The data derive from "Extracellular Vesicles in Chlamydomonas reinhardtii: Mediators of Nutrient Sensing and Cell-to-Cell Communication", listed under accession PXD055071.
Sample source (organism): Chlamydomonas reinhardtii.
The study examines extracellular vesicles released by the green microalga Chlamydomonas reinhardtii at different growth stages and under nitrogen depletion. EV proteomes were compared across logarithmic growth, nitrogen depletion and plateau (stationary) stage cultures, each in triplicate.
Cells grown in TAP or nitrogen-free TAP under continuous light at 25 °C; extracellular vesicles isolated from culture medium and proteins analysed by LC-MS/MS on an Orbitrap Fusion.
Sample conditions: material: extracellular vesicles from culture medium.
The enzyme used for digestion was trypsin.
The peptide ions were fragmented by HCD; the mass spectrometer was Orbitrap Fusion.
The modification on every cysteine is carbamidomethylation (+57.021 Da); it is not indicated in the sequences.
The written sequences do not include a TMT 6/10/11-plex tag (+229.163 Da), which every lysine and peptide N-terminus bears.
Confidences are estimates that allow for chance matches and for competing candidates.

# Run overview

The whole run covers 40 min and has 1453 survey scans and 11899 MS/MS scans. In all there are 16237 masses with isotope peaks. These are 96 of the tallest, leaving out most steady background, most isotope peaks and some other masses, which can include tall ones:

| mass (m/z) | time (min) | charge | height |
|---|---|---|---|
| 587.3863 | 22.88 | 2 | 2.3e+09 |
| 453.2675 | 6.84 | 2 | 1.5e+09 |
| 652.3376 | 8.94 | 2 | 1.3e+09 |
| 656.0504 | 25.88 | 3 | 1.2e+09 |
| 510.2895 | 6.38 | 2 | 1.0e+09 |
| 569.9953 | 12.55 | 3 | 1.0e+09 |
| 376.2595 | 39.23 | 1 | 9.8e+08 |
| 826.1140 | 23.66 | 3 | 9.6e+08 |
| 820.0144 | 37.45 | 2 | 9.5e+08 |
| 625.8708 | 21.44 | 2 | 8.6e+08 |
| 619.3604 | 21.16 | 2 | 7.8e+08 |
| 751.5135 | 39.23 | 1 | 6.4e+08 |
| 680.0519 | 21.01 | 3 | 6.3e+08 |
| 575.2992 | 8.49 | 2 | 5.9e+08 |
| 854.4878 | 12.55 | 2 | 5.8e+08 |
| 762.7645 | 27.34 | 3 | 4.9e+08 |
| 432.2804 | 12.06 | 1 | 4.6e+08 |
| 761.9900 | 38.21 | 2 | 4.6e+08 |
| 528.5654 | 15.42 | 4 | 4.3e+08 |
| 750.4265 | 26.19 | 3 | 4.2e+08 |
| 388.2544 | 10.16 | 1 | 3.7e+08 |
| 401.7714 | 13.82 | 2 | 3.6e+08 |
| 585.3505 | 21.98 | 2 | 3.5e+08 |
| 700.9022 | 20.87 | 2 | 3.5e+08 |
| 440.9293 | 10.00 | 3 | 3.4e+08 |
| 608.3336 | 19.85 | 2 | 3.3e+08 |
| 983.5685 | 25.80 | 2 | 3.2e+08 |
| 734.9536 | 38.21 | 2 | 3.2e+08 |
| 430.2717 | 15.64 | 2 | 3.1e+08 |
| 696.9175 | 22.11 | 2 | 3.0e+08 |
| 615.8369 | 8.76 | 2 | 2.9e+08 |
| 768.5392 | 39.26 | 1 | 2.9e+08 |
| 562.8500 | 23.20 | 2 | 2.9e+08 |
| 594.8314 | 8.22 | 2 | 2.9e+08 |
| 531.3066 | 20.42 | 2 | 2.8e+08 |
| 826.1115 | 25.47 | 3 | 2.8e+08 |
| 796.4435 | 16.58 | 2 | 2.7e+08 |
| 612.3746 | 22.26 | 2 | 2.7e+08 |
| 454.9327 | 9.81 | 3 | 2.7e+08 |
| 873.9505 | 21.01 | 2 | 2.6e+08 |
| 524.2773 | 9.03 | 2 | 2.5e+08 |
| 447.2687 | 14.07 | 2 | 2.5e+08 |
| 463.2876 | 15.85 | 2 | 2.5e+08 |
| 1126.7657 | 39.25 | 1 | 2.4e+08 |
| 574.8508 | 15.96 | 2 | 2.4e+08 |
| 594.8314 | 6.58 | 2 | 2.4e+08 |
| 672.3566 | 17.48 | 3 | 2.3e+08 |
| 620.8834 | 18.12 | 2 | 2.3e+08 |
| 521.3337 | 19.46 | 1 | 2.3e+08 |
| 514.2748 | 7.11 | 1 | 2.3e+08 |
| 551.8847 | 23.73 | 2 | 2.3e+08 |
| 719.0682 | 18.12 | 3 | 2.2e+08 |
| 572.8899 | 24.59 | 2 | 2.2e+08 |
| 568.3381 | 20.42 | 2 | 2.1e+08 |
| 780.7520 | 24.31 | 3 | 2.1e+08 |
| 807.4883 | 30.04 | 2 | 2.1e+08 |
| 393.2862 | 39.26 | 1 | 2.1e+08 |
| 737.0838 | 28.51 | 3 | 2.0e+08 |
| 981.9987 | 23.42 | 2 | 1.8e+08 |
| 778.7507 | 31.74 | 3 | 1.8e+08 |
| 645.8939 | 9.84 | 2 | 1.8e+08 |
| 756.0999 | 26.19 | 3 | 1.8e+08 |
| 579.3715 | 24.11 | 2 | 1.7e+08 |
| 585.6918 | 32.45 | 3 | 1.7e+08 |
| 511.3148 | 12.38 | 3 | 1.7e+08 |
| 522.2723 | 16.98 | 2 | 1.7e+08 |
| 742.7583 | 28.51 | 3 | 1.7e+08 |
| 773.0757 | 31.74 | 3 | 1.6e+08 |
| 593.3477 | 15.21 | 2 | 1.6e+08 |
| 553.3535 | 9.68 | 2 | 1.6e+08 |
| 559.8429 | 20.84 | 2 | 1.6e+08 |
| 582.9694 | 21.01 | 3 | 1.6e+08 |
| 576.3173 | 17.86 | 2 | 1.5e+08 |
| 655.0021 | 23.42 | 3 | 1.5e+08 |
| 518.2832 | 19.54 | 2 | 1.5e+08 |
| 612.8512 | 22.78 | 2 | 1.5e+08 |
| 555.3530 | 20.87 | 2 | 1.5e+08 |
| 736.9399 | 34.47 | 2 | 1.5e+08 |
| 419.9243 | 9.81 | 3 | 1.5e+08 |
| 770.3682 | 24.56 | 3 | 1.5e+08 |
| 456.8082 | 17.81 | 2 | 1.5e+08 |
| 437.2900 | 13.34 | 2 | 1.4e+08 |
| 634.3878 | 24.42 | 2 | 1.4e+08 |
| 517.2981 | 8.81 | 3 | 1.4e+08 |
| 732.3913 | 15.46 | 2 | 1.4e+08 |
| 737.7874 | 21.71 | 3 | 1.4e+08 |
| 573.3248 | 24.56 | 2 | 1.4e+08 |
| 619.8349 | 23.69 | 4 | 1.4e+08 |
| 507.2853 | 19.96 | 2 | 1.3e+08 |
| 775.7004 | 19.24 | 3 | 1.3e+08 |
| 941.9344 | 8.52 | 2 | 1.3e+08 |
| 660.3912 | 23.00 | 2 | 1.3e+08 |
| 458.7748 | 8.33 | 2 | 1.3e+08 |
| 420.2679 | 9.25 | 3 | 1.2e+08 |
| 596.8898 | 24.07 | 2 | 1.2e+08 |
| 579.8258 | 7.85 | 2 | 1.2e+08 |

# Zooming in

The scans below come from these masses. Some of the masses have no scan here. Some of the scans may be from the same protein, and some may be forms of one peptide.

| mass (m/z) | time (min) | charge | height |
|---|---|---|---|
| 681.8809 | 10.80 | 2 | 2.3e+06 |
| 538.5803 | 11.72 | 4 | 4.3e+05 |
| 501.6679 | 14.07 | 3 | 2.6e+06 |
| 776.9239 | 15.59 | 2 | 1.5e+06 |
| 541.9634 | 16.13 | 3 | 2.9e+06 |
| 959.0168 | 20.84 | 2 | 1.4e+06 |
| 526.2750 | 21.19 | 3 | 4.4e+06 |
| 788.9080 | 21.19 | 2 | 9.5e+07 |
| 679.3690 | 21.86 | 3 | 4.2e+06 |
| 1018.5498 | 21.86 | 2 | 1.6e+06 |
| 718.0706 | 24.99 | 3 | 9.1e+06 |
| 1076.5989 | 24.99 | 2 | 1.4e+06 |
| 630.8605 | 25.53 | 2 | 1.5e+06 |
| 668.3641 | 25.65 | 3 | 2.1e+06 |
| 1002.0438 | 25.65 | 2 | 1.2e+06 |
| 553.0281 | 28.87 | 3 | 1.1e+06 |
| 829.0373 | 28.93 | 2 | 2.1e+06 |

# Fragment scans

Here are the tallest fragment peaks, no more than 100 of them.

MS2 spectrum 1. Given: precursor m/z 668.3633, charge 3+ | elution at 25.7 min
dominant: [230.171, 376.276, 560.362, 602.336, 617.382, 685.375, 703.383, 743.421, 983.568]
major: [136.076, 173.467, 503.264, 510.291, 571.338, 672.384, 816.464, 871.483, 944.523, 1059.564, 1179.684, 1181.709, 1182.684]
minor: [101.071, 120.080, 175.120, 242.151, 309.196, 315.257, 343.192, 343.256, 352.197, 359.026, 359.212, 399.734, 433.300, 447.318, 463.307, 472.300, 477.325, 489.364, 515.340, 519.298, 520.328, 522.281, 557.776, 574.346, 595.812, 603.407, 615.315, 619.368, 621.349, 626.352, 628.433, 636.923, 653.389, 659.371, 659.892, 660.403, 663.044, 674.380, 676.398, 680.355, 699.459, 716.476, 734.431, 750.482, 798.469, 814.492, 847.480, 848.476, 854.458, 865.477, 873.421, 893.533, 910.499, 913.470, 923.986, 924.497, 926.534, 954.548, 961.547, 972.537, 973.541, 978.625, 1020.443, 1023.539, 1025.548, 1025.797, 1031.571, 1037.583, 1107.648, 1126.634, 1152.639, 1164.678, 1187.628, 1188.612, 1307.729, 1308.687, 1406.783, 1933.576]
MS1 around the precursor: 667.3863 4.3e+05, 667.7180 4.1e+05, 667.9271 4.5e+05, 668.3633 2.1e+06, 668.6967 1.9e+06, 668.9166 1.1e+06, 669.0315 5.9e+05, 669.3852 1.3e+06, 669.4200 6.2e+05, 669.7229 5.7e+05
Peak annotations:
m/z 101.07: imm(Q)
m/z 175.12: y1
m/z 230.17: tag ion
m/z 503.26: b3
m/z 571.34: y4
m/z 574.35: a4
m/z 602.34: b4
m/z 672.38: y5
m/z 685.38: b5-H2O
m/z 703.38: b5
m/z 743.42: y6
m/z 798.47: b6-H2O
m/z 816.46: b6
m/z 854.46: y7-NH3
m/z 871.48: y7
m/z 944.52: b7
m/z 972.54: y8
m/z 973.54: y8 isotope
m/z 1031.57: b8
m/z 1059.56: y9
m/z 1187.63: y10
Rank 1: GDTVTLQSTQATPWLR (99%)
Source protein: Uncharacterized protein (CHLRE_09g392867v5, A0A2K3DCH9)

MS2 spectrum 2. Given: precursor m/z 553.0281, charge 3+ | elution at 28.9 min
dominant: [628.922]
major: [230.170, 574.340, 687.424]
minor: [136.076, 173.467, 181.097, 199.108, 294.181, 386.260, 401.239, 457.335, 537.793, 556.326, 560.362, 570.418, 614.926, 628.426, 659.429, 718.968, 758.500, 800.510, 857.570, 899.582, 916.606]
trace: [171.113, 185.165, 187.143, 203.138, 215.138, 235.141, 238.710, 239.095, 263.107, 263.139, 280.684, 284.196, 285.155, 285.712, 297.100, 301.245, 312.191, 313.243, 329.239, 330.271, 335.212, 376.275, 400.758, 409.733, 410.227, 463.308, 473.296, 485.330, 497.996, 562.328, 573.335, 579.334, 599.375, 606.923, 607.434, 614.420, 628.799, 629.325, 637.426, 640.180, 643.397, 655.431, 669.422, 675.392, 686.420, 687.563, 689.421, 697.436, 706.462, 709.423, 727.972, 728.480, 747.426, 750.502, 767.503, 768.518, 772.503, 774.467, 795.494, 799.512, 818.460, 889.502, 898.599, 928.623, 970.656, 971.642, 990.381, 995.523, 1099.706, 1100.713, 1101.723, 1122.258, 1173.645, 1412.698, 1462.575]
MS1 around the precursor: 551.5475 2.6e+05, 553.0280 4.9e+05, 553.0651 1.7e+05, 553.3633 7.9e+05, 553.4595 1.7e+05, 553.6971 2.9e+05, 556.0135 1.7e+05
Peak annotations:
m/z 171.11: int(PT-CO)
m/z 181.10: int(PT-H2O)
m/z 187.14: int(TL-CO)
m/z 199.11: int(PT)
m/z 203.14: y2
m/z 215.14: int(TL)
m/z 230.17: tag ion
m/z 294.18: int(PTI-H2O)
m/z 301.25: a1
m/z 312.19: int(PTI)
m/z 329.24: b1
m/z 386.26: b2
m/z 401.24: y4
m/z 457.34: int(VK)
m/z 473.30: b3
m/z 556.33: b4-H2O
m/z 570.42: int(IVK)
m/z 574.34: b4
m/z 628.92: b8++
m/z 655.43: int(VKPT)
m/z 659.43: a5
m/z 669.42: b5-H2O
m/z 687.42: b5
m/z 718.97: b10-H2O++
m/z 727.97: b10++
m/z 728.48: b10++ isotope
m/z 758.50: y5
m/z 800.51: b6
m/z 857.57: y6
m/z 899.58: b7
m/z 970.66: y7
Rank 1: VGSTLIVKPTIA (99%)
Source protein: Uncharacterized protein (CHLRE_09g392867v5, A0A2K3DCH9)

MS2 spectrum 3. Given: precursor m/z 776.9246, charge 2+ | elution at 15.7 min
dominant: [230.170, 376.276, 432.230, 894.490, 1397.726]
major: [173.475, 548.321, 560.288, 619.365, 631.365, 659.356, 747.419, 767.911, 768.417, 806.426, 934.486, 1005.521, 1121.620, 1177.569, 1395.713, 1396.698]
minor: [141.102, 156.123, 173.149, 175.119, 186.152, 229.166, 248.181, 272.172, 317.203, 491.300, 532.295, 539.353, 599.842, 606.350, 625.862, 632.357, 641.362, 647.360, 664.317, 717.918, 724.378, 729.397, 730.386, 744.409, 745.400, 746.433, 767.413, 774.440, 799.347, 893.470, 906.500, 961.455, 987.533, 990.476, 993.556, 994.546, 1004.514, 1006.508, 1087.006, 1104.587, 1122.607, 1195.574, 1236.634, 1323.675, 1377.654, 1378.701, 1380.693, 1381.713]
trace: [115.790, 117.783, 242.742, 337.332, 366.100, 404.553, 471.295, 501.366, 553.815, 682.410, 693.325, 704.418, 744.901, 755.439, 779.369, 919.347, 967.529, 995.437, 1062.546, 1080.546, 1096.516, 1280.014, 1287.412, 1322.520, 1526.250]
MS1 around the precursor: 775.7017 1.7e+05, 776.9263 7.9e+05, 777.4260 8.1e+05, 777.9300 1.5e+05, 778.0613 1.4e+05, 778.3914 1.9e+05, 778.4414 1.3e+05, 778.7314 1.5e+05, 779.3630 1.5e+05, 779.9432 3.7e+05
Peak annotations:
m/z 230.17: tag ion
m/z 317.20: b1
m/z 376.28: y1
m/z 432.23: b2
m/z 491.30: y2
m/z 532.30: a3
m/z 548.32: y3
m/z 560.29: b3
m/z 619.37: y4
m/z 631.37: a4
m/z 659.36: b4
m/z 747.42: y5
m/z 767.91: precursor-H2O++
m/z 768.42: precursor-NH3++
m/z 806.43: b5
m/z 894.49: y6
m/z 934.49: b6
m/z 993.56: y7
m/z 1005.52: b7
m/z 1062.55: b8
m/z 1104.59: y8-NH3
m/z 1121.62: y8
m/z 1177.57: b9
m/z 1236.63: y9
Rank 1: SDQVFQAGDK (99%)
Source protein: Uncharacterized protein (CHLRE_09g392867v5, A0A2K3DCH9)

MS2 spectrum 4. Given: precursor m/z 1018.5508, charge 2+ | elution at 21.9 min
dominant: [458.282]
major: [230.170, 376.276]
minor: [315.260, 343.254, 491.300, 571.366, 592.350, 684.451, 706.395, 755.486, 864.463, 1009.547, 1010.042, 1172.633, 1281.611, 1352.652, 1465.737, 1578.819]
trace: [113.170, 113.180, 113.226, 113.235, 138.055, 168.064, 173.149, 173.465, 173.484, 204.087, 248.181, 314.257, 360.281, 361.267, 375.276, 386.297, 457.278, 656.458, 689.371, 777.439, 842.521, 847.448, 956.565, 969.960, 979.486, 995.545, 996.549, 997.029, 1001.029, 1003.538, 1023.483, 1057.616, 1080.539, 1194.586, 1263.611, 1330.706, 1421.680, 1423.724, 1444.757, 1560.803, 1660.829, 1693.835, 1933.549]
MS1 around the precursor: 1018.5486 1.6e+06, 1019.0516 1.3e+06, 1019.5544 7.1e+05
Peak annotations:
m/z 230.17: tag ion
m/z 315.26: a1
m/z 343.25: b1
m/z 376.28: y1
m/z 458.28: b2
m/z 491.30: y2
m/z 571.37: b3
m/z 592.35: y3
m/z 656.46: a4
m/z 684.45: b4
m/z 689.37: y4-NH3
m/z 706.40: y4
m/z 755.49: b5
m/z 842.52: b6
m/z 864.46: y6
m/z 956.57: b7
m/z 979.49: y7
m/z 1009.55: precursor-H2O++
m/z 1010.04: precursor-NH3++
m/z 1057.62: b8
m/z 1080.54: y8
m/z 1172.63: b9
m/z 1194.59: y9
m/z 1263.61: y10-H2O
m/z 1281.61: y10
m/z 1330.71: b11
m/z 1352.65: y11
m/z 1444.76: b12
m/z 1465.74: y12
m/z 1560.80: y13-H2O
m/z 1578.82: y13
m/z 1660.83: b14
m/z 1693.84: y14
Rank 1: IN[Deamidated]ILASNTDSANTDK (99%)
Source protein: Uncharacterized protein (CHLRE_09g392867v5, A0A2K3DCH9)

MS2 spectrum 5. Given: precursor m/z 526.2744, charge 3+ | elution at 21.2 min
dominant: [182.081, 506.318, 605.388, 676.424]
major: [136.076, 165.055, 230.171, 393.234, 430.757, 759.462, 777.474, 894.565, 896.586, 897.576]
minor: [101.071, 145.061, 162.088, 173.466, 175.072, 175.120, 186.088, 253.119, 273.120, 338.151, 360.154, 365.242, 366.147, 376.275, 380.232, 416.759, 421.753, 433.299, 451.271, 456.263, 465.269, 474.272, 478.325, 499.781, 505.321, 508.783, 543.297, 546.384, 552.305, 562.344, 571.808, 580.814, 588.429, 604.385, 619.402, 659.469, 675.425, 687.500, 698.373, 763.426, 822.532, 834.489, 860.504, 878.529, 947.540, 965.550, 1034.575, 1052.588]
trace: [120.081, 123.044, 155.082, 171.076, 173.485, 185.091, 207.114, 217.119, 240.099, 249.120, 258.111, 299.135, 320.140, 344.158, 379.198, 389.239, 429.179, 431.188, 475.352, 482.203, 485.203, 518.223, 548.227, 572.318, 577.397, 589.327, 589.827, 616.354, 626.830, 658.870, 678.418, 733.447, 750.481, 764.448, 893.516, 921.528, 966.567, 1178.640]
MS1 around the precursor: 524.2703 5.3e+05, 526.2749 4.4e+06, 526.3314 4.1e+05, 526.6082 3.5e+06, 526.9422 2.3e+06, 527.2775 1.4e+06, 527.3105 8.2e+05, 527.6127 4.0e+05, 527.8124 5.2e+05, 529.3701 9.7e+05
Peak annotations:
m/z 101.07: imm(Q)
m/z 136.08: imm(Y)
m/z 145.06: int(SG)
m/z 175.07: int(SS)
m/z 182.08: y1
m/z 186.09: int(GQ)
m/z 230.17: tag ion
m/z 253.12: y2
m/z 273.12: int(SGQ)
m/z 344.16: int(SGQA)
m/z 360.15: int(SSGQ)
m/z 365.24: a1
m/z 393.23: b1
m/z 478.33: a2
m/z 506.32: b2
m/z 577.40: a3
m/z 605.39: b3
m/z 676.42: b4
m/z 759.46: b5-H2O
m/z 777.47: b5
m/z 860.50: b6-H2O
m/z 947.54: b7-H2O
m/z 965.55: b7
m/z 1034.58: b8-H2O
m/z 1052.59: b8
Rank 1: YLVATTSSSGQAY (99%)
Source protein: Uncharacterized protein (CHLRE_09g392867v5, A0A2K3DCH9)

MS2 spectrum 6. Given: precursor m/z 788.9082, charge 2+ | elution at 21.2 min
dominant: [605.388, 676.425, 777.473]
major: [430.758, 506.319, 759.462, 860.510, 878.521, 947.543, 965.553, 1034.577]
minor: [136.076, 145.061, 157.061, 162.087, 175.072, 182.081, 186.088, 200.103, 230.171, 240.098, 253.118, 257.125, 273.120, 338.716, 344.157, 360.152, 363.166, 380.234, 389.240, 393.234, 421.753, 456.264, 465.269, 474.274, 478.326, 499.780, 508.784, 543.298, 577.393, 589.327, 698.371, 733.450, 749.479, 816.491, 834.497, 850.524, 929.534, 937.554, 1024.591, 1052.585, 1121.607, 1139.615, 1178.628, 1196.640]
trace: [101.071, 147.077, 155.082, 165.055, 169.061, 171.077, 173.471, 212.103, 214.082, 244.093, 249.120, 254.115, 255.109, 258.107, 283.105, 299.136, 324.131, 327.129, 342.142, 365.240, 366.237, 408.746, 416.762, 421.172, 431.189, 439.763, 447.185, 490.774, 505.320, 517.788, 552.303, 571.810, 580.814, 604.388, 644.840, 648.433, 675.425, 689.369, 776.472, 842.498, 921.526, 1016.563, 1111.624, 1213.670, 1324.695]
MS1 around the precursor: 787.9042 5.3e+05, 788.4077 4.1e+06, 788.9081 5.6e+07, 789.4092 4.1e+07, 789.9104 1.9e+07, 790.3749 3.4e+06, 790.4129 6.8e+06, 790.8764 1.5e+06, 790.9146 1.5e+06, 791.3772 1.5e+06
Same neutral mass as scan 5, in a different charge state and at about the same time. The peaks in common include scan 5's b2, b3, b4, b5, b7, b8, y1 and y2.
Peak annotations:
m/z 101.07: imm(Q)
m/z 136.08: imm(Y)
m/z 145.06: int(SG)
m/z 147.08: int(SS-CO)
m/z 157.06: int(SS-H2O)
m/z 175.07: int(SS)
m/z 182.08: y1
m/z 186.09: int(GQ)
m/z 200.10: int(QA)
m/z 230.17: tag ion
m/z 253.12: y2
m/z 255.11: int(SGQ-H2O)
m/z 257.13: int(GQA)
m/z 273.12: int(SGQ)
m/z 344.16: int(SGQA)
m/z 360.15: int(SSGQ)
m/z 363.17: y3-H2O
m/z 365.24: a1
m/z 393.23: b1
m/z 421.17: y4-NH3
m/z 478.33: a2
m/z 506.32: b2
m/z 577.39: a3
m/z 605.39: b3
m/z 648.43: a4
m/z 676.43: b4
m/z 749.48: a5
m/z 759.46: b5-H2O
m/z 777.47: b5
m/z 850.52: a6
m/z 860.51: b6-H2O
m/z 878.52: b6
m/z 937.55: a7
m/z 947.54: b7-H2O
m/z 965.55: b7
m/z 1024.59: a8
m/z 1034.58: b8-H2O
m/z 1052.59: b8
m/z 1111.62: a9
m/z 1121.61: b9-H2O
m/z 1139.62: b9
m/z 1178.63: b10-H2O
m/z 1196.64: b10
m/z 1324.70: b11
Rank 1: YLVATTSSSGQAY (99%)
Source protein: Uncharacterized protein (CHLRE_09g392867v5, A0A2K3DCH9)

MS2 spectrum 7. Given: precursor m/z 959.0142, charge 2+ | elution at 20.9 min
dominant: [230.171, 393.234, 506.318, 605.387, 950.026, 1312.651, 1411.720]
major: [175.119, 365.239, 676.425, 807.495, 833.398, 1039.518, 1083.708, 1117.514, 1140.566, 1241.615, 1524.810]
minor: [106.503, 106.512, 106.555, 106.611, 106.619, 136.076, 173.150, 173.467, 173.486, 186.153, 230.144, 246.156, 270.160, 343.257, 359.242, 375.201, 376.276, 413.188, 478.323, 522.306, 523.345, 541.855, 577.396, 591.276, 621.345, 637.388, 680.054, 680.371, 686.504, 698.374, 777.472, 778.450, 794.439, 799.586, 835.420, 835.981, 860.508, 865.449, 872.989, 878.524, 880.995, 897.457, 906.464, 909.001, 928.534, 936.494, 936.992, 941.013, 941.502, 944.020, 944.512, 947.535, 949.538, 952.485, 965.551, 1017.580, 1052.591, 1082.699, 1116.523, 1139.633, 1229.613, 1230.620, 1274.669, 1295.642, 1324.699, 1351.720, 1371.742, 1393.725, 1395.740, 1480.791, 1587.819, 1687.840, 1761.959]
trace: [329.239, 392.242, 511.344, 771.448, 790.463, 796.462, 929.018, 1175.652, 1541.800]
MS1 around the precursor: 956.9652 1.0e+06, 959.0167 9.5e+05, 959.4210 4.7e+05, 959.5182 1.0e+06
Against scan 6, this peptide measures about 340.21 Da heavier. The peaks in common include scan 6's b2, b3, b4, b5, b6, b7, b8 and b11. Shifted by that mass: that scan's y1 to 522.31 (y4 here).
Peak annotations:
m/z 136.08: imm(Y)
m/z 175.12: y1
m/z 230.17: tag ion
m/z 246.16: y2
m/z 359.24: y3
m/z 365.24: a1
m/z 393.23: b1
m/z 478.32: a2
m/z 506.32: b2
m/z 522.31: y4
m/z 577.40: a3
m/z 605.39: b3
m/z 676.43: b4
m/z 777.47: b5
m/z 860.51: b6-H2O
m/z 865.45: y8
m/z 878.52: b6
m/z 947.54: b7-H2O
m/z 952.49: y9
m/z 965.55: b7
m/z 1039.52: y10
m/z 1052.59: b8
m/z 1140.57: y11
m/z 1241.62: y12
m/z 1312.65: y13
m/z 1324.70: b11
m/z 1395.74: b12
m/z 1411.72: y14
m/z 1524.81: y15
Rank 1: YLVATTSSSGQAYIAR (90%)
Source protein: Uncharacterized protein (CHLRE_09g392867v5, A0A2K3DCH9)

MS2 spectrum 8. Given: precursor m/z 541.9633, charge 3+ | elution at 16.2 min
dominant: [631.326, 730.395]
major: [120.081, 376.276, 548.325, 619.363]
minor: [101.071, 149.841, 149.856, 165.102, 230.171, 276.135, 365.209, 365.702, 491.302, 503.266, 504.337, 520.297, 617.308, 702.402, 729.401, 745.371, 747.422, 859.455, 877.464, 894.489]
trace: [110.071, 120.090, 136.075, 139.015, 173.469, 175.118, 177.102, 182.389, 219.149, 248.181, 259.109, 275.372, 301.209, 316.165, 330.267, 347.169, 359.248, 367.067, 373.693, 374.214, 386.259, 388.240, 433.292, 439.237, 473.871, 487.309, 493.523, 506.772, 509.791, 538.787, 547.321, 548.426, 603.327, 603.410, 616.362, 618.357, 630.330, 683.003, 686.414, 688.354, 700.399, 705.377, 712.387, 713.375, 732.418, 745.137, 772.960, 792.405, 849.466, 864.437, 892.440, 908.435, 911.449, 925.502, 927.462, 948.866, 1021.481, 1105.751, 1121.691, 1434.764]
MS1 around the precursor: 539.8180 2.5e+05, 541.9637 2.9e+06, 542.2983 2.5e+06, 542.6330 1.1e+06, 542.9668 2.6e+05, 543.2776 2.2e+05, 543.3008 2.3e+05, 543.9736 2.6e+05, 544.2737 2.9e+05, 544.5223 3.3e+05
Compared with scan 3, this peptide measures about 71.03 Da heavier. Recurring here: that scan's y1, y2, y3, y4, y5 and y6. Moved by the same mass: scan 3's b1 to 388.24 (b2 here), b2 to 503.27 (b3 here), b3 to 631.33 (b4 here), b4 to 730.40 (b5 here), b5 to 877.46 (b6 here).
Peak annotations:
m/z 101.07: imm(Q)
m/z 120.08: imm(F)
m/z 230.17: tag ion
m/z 276.14: int(FQ)
m/z 301.21: b1
m/z 359.25: y1-NH3
m/z 365.21: y5-H2O++
m/z 365.70: y5-NH3++
m/z 374.21: y5++
m/z 376.28: y1
m/z 388.24: b2
m/z 439.24: y6-NH3++
m/z 491.30: y2
m/z 503.27: b3
m/z 548.33: y3
m/z 603.33: a4
m/z 619.36: y4
m/z 631.33: b4
m/z 702.40: a5
m/z 712.39: b5-H2O
m/z 713.38: b5-NH3
m/z 730.40: b5
m/z 747.42: y5
m/z 849.47: a6
m/z 859.46: b6-H2O
m/z 877.46: b6
m/z 894.49: y6
Rank 1: ASDQVFQAGDK (99%)
Source protein: Uncharacterized protein (CHLRE_09g392867v5, A0A2K3DCH9)

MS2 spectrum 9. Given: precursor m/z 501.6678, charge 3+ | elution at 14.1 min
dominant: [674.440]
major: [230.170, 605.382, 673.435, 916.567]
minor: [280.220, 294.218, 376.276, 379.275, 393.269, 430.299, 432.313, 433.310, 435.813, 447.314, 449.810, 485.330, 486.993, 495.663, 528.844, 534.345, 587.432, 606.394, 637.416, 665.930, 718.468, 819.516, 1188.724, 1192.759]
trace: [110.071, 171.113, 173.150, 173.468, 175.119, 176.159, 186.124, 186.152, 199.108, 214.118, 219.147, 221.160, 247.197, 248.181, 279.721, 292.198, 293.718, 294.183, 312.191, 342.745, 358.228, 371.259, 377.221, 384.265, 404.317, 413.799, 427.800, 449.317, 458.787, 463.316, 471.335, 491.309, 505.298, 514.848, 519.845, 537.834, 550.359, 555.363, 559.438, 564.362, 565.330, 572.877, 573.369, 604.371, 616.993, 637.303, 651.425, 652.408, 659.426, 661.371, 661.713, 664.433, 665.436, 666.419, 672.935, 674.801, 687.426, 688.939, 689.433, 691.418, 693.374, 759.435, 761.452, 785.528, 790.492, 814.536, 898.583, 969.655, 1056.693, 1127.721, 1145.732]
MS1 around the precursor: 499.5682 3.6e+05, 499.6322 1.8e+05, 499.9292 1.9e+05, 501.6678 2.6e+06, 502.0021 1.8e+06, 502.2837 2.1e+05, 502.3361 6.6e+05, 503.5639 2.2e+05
Peak annotations:
m/z 230.17: tag ion
m/z 294.18: int(PTI-H2O)
m/z 294.22: b1++
m/z 312.19: int(PTI)
m/z 342.75: b2++
m/z 376.28: y1
m/z 384.27: b3-H2O++
m/z 393.27: b3++
m/z 447.31: y2
m/z 449.81: b4++
m/z 458.79: y7++
m/z 485.33: b5++
m/z 495.66: precursor-H2O+++
m/z 519.85: b6-H2O++
m/z 528.84: b6++
m/z 534.35: y3
m/z 555.36: b7-H2O++
m/z 559.44: a1
m/z 564.36: b7++
m/z 587.43: b1
m/z 605.38: y4
m/z 718.47: y5
m/z 785.53: b3
m/z 819.52: y6
m/z 916.57: y7
m/z 969.66: b5
m/z 1056.69: b6
m/z 1127.72: b7
Rank 1: KPTIASAK (99%)
Source protein: Uncharacterized protein (CHLRE_09g392867v5, A0A2K3DCH9)

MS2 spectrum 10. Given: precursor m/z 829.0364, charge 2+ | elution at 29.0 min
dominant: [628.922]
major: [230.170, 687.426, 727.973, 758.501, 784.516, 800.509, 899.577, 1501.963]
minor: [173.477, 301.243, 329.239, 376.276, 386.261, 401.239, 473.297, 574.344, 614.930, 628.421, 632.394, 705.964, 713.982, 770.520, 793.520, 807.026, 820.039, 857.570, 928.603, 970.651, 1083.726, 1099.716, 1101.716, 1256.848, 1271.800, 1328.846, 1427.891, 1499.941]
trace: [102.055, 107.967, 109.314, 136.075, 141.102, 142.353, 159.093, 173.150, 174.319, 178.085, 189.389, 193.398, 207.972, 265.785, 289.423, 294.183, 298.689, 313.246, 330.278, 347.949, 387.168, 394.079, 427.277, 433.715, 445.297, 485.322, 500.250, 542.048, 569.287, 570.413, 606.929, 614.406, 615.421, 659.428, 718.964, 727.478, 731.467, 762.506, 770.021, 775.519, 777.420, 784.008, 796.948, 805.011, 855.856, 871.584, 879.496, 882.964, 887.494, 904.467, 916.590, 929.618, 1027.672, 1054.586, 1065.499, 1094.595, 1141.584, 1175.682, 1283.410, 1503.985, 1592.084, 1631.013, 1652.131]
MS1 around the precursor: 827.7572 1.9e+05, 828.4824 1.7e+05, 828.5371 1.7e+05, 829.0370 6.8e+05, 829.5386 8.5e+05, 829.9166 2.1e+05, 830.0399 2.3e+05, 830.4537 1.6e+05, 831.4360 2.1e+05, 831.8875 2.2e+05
The same neutral mass as scan 2, at another charge and at about the same time. The peaks in common include scan 2's b6, b7, b8++, b10++, y4, y5, y6 and y7.
Peak annotations:
m/z 230.17: tag ion
m/z 301.24: a1
m/z 329.24: b1
m/z 386.26: b2
m/z 401.24: y4
m/z 445.30: a3
m/z 473.30: b3
m/z 574.34: b4
m/z 628.92: b8++
m/z 659.43: a5
m/z 687.43: b5
m/z 718.96: b10-H2O++
m/z 727.97: b10++
m/z 758.50: y5
m/z 775.52: b11-H2O++
m/z 784.52: b11++
m/z 800.51: b6
m/z 820.04: precursor-H2O++
m/z 857.57: y6
m/z 871.58: a7
m/z 899.58: b7
m/z 970.65: y7
m/z 1083.73: y8
m/z 1256.85: b8
m/z 1271.80: y10
m/z 1328.85: y11
Rank 1: VGSTLIVKPTIA (99%)
Source protein: Uncharacterized protein (CHLRE_09g392867v5, A0A2K3DCH9)

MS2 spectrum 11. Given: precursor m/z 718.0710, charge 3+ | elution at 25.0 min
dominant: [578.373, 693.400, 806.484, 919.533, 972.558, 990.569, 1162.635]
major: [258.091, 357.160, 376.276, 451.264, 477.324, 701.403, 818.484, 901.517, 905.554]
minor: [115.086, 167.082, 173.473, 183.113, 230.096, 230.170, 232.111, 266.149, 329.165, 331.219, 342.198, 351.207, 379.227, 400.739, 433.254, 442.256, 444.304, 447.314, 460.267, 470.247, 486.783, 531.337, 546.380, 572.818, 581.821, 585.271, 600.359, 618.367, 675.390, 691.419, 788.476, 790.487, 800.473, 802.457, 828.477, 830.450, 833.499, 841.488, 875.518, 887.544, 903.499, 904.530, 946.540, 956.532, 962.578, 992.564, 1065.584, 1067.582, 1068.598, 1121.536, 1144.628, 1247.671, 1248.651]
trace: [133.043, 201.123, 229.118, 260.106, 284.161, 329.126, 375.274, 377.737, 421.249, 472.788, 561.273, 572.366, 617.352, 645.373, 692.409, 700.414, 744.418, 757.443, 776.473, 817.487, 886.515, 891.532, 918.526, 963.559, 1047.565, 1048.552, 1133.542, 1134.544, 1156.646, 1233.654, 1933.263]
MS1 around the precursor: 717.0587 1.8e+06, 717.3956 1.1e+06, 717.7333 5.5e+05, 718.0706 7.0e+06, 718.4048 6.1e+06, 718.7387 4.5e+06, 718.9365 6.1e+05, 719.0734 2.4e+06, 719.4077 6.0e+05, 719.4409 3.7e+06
Peak annotations:
m/z 133.04: imm(C(cam))
m/z 183.11: int(IS-H2O)
m/z 201.12: int(IS)
m/z 229.12: int(LD)
m/z 230.10: int(PC-CO)
m/z 230.17: tag ion
m/z 232.11: int(CV-CO)
m/z 258.09: int(PC)
m/z 260.11: int(CV)
m/z 329.13: int(APC)
m/z 331.22: b1
m/z 357.16: int(PCV)
m/z 376.28: y1
m/z 444.30: b2
m/z 470.25: int(PCVL)
m/z 477.32: y2
m/z 531.34: b3
m/z 572.82: y8-H2O++
m/z 578.37: y3
m/z 581.82: y8++
m/z 585.27: int(PCVLD)
m/z 600.36: b4-H2O
m/z 618.37: b4
m/z 675.39: y4-H2O
m/z 693.40: y4
m/z 701.40: b5-H2O
m/z 788.48: y5-H2O
m/z 790.49: a6
m/z 800.47: b6-H2O
m/z 806.48: y5
m/z 818.48: b6
m/z 887.54: y6-H2O
m/z 891.53: a7
m/z 901.52: b7-H2O
m/z 905.55: y6
m/z 919.53: b7
m/z 962.58: a8
m/z 972.56: b8-H2O
m/z 990.57: b8
m/z 1047.57: y7-H2O
m/z 1048.55: y7-NH3
m/z 1065.58: y7
m/z 1144.63: y8-H2O
m/z 1162.64: y8
Rank 1: TISSTVTAPCVLDTTK (99%)
Source protein: Uncharacterized protein (CHLRE_09g392867v5, A0A2K3DCH9)

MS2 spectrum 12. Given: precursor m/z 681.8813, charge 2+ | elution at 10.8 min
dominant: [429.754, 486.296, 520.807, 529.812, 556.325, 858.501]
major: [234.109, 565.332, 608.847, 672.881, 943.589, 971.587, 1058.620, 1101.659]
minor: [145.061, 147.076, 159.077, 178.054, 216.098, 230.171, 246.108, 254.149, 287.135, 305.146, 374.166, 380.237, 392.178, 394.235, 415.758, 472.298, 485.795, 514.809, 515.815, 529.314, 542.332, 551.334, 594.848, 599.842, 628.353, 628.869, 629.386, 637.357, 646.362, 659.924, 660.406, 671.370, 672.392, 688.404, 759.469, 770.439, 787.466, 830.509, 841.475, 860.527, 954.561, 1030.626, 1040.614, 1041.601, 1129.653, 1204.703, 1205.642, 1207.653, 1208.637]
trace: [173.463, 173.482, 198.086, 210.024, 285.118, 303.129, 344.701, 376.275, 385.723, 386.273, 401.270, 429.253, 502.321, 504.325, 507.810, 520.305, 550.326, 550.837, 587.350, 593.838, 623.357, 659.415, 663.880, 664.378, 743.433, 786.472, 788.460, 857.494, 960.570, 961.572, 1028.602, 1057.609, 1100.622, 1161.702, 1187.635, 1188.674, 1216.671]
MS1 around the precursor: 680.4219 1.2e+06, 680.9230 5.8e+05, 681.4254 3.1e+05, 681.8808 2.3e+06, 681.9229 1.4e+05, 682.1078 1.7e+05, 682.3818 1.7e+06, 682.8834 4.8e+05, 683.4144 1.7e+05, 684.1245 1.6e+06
Peak annotations:
m/z 145.06: int(GS)
m/z 147.08: y2
m/z 159.08: int(GT)
m/z 216.10: y3-H2O
m/z 230.17: tag ion
m/z 234.11: y3
m/z 246.11: int(SGT)
m/z 287.14: y4-H2O
m/z 303.13: int(GSGT)
m/z 305.15: y4
m/z 374.17: y5-H2O
m/z 385.72: b6-NH3++
m/z 386.27: b1
m/z 392.18: y5
m/z 394.24: b6++
m/z 429.75: b7++
m/z 486.30: b8++
m/z 520.81: b9-H2O++
m/z 529.81: b9++
m/z 556.33: b10-H2O++
m/z 565.33: b10++
m/z 587.35: b4
m/z 599.84: b11-H2O++
m/z 608.85: b11++
m/z 628.35: b12-H2O++
m/z 637.36: b12++
m/z 671.37: b5-NH3
m/z 672.88: precursor-H2O++
m/z 759.47: a6
m/z 770.44: b6-NH3
m/z 787.47: b6
m/z 830.51: a7
m/z 841.48: b7-NH3
m/z 858.50: b7
m/z 943.59: a8
m/z 954.56: b8-NH3
m/z 971.59: b8
m/z 1030.63: a9
m/z 1040.61: b9-H2O
m/z 1058.62: b9
m/z 1101.66: a10
m/z 1129.65: b10
Rank 1: RGSGTVALSASGA (99%)
Source protein: Uncharacterized protein (CHLRE_09g392867v5, A0A2K3DCH9)

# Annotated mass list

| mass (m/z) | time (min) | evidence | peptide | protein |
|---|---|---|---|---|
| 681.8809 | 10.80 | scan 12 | RGSGTVALSASGA | Uncharacterized protein (A0A2K3DCH9) |
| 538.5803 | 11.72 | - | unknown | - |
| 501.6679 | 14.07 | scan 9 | KPTIASAK | Uncharacterized protein (A0A2K3DCH9) |
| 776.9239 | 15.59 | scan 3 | SDQVFQAGDK | Uncharacterized protein (A0A2K3DCH9) |
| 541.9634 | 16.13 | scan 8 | ASDQVFQAGDK | Uncharacterized protein (A0A2K3DCH9) |
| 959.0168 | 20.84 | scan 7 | YLVATTSSSGQAYIAR | Uncharacterized protein (A0A2K3DCH9) |
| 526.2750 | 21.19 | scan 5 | YLVATTSSSGQAY | Uncharacterized protein (A0A2K3DCH9) |
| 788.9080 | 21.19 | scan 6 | YLVATTSSSGQAY | Uncharacterized protein (A0A2K3DCH9) |
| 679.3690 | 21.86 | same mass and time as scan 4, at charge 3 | IN[Deamidated]ILASNTDSANTDK | Uncharacterized protein (A0A2K3DCH9) |
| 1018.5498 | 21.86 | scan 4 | IN[Deamidated]ILASNTDSANTDK | Uncharacterized protein (A0A2K3DCH9) |
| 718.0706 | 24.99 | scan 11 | TISSTVTAPCVLDTTK | Uncharacterized protein (A0A2K3DCH9) |
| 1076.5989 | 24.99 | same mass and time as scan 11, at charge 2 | TISSTVTAPCVLDTTK | Uncharacterized protein (A0A2K3DCH9) |
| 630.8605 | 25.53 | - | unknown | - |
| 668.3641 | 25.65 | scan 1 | GDTVTLQSTQATPWLR | Uncharacterized protein (A0A2K3DCH9) |
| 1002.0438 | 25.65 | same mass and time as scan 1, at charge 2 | GDTVTLQSTQATPWLR | Uncharacterized protein (A0A2K3DCH9) |
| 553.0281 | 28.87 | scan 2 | VGSTLIVKPTIA | Uncharacterized protein (A0A2K3DCH9) |
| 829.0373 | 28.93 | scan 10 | VGSTLIVKPTIA | Uncharacterized protein (A0A2K3DCH9) |

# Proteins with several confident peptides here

- Scans 1, 2, 3, 4, 5, 6, 7, 8, 9, 10, 11 and 12: 10 peptides of Uncharacterized protein (CHLRE_09g392867v5, A0A2K3DCH9). These scans cover residues 3141-3156, 3170-3185, 3196-3210, 3253-3265 and 3281-3322 of its 4389 residues.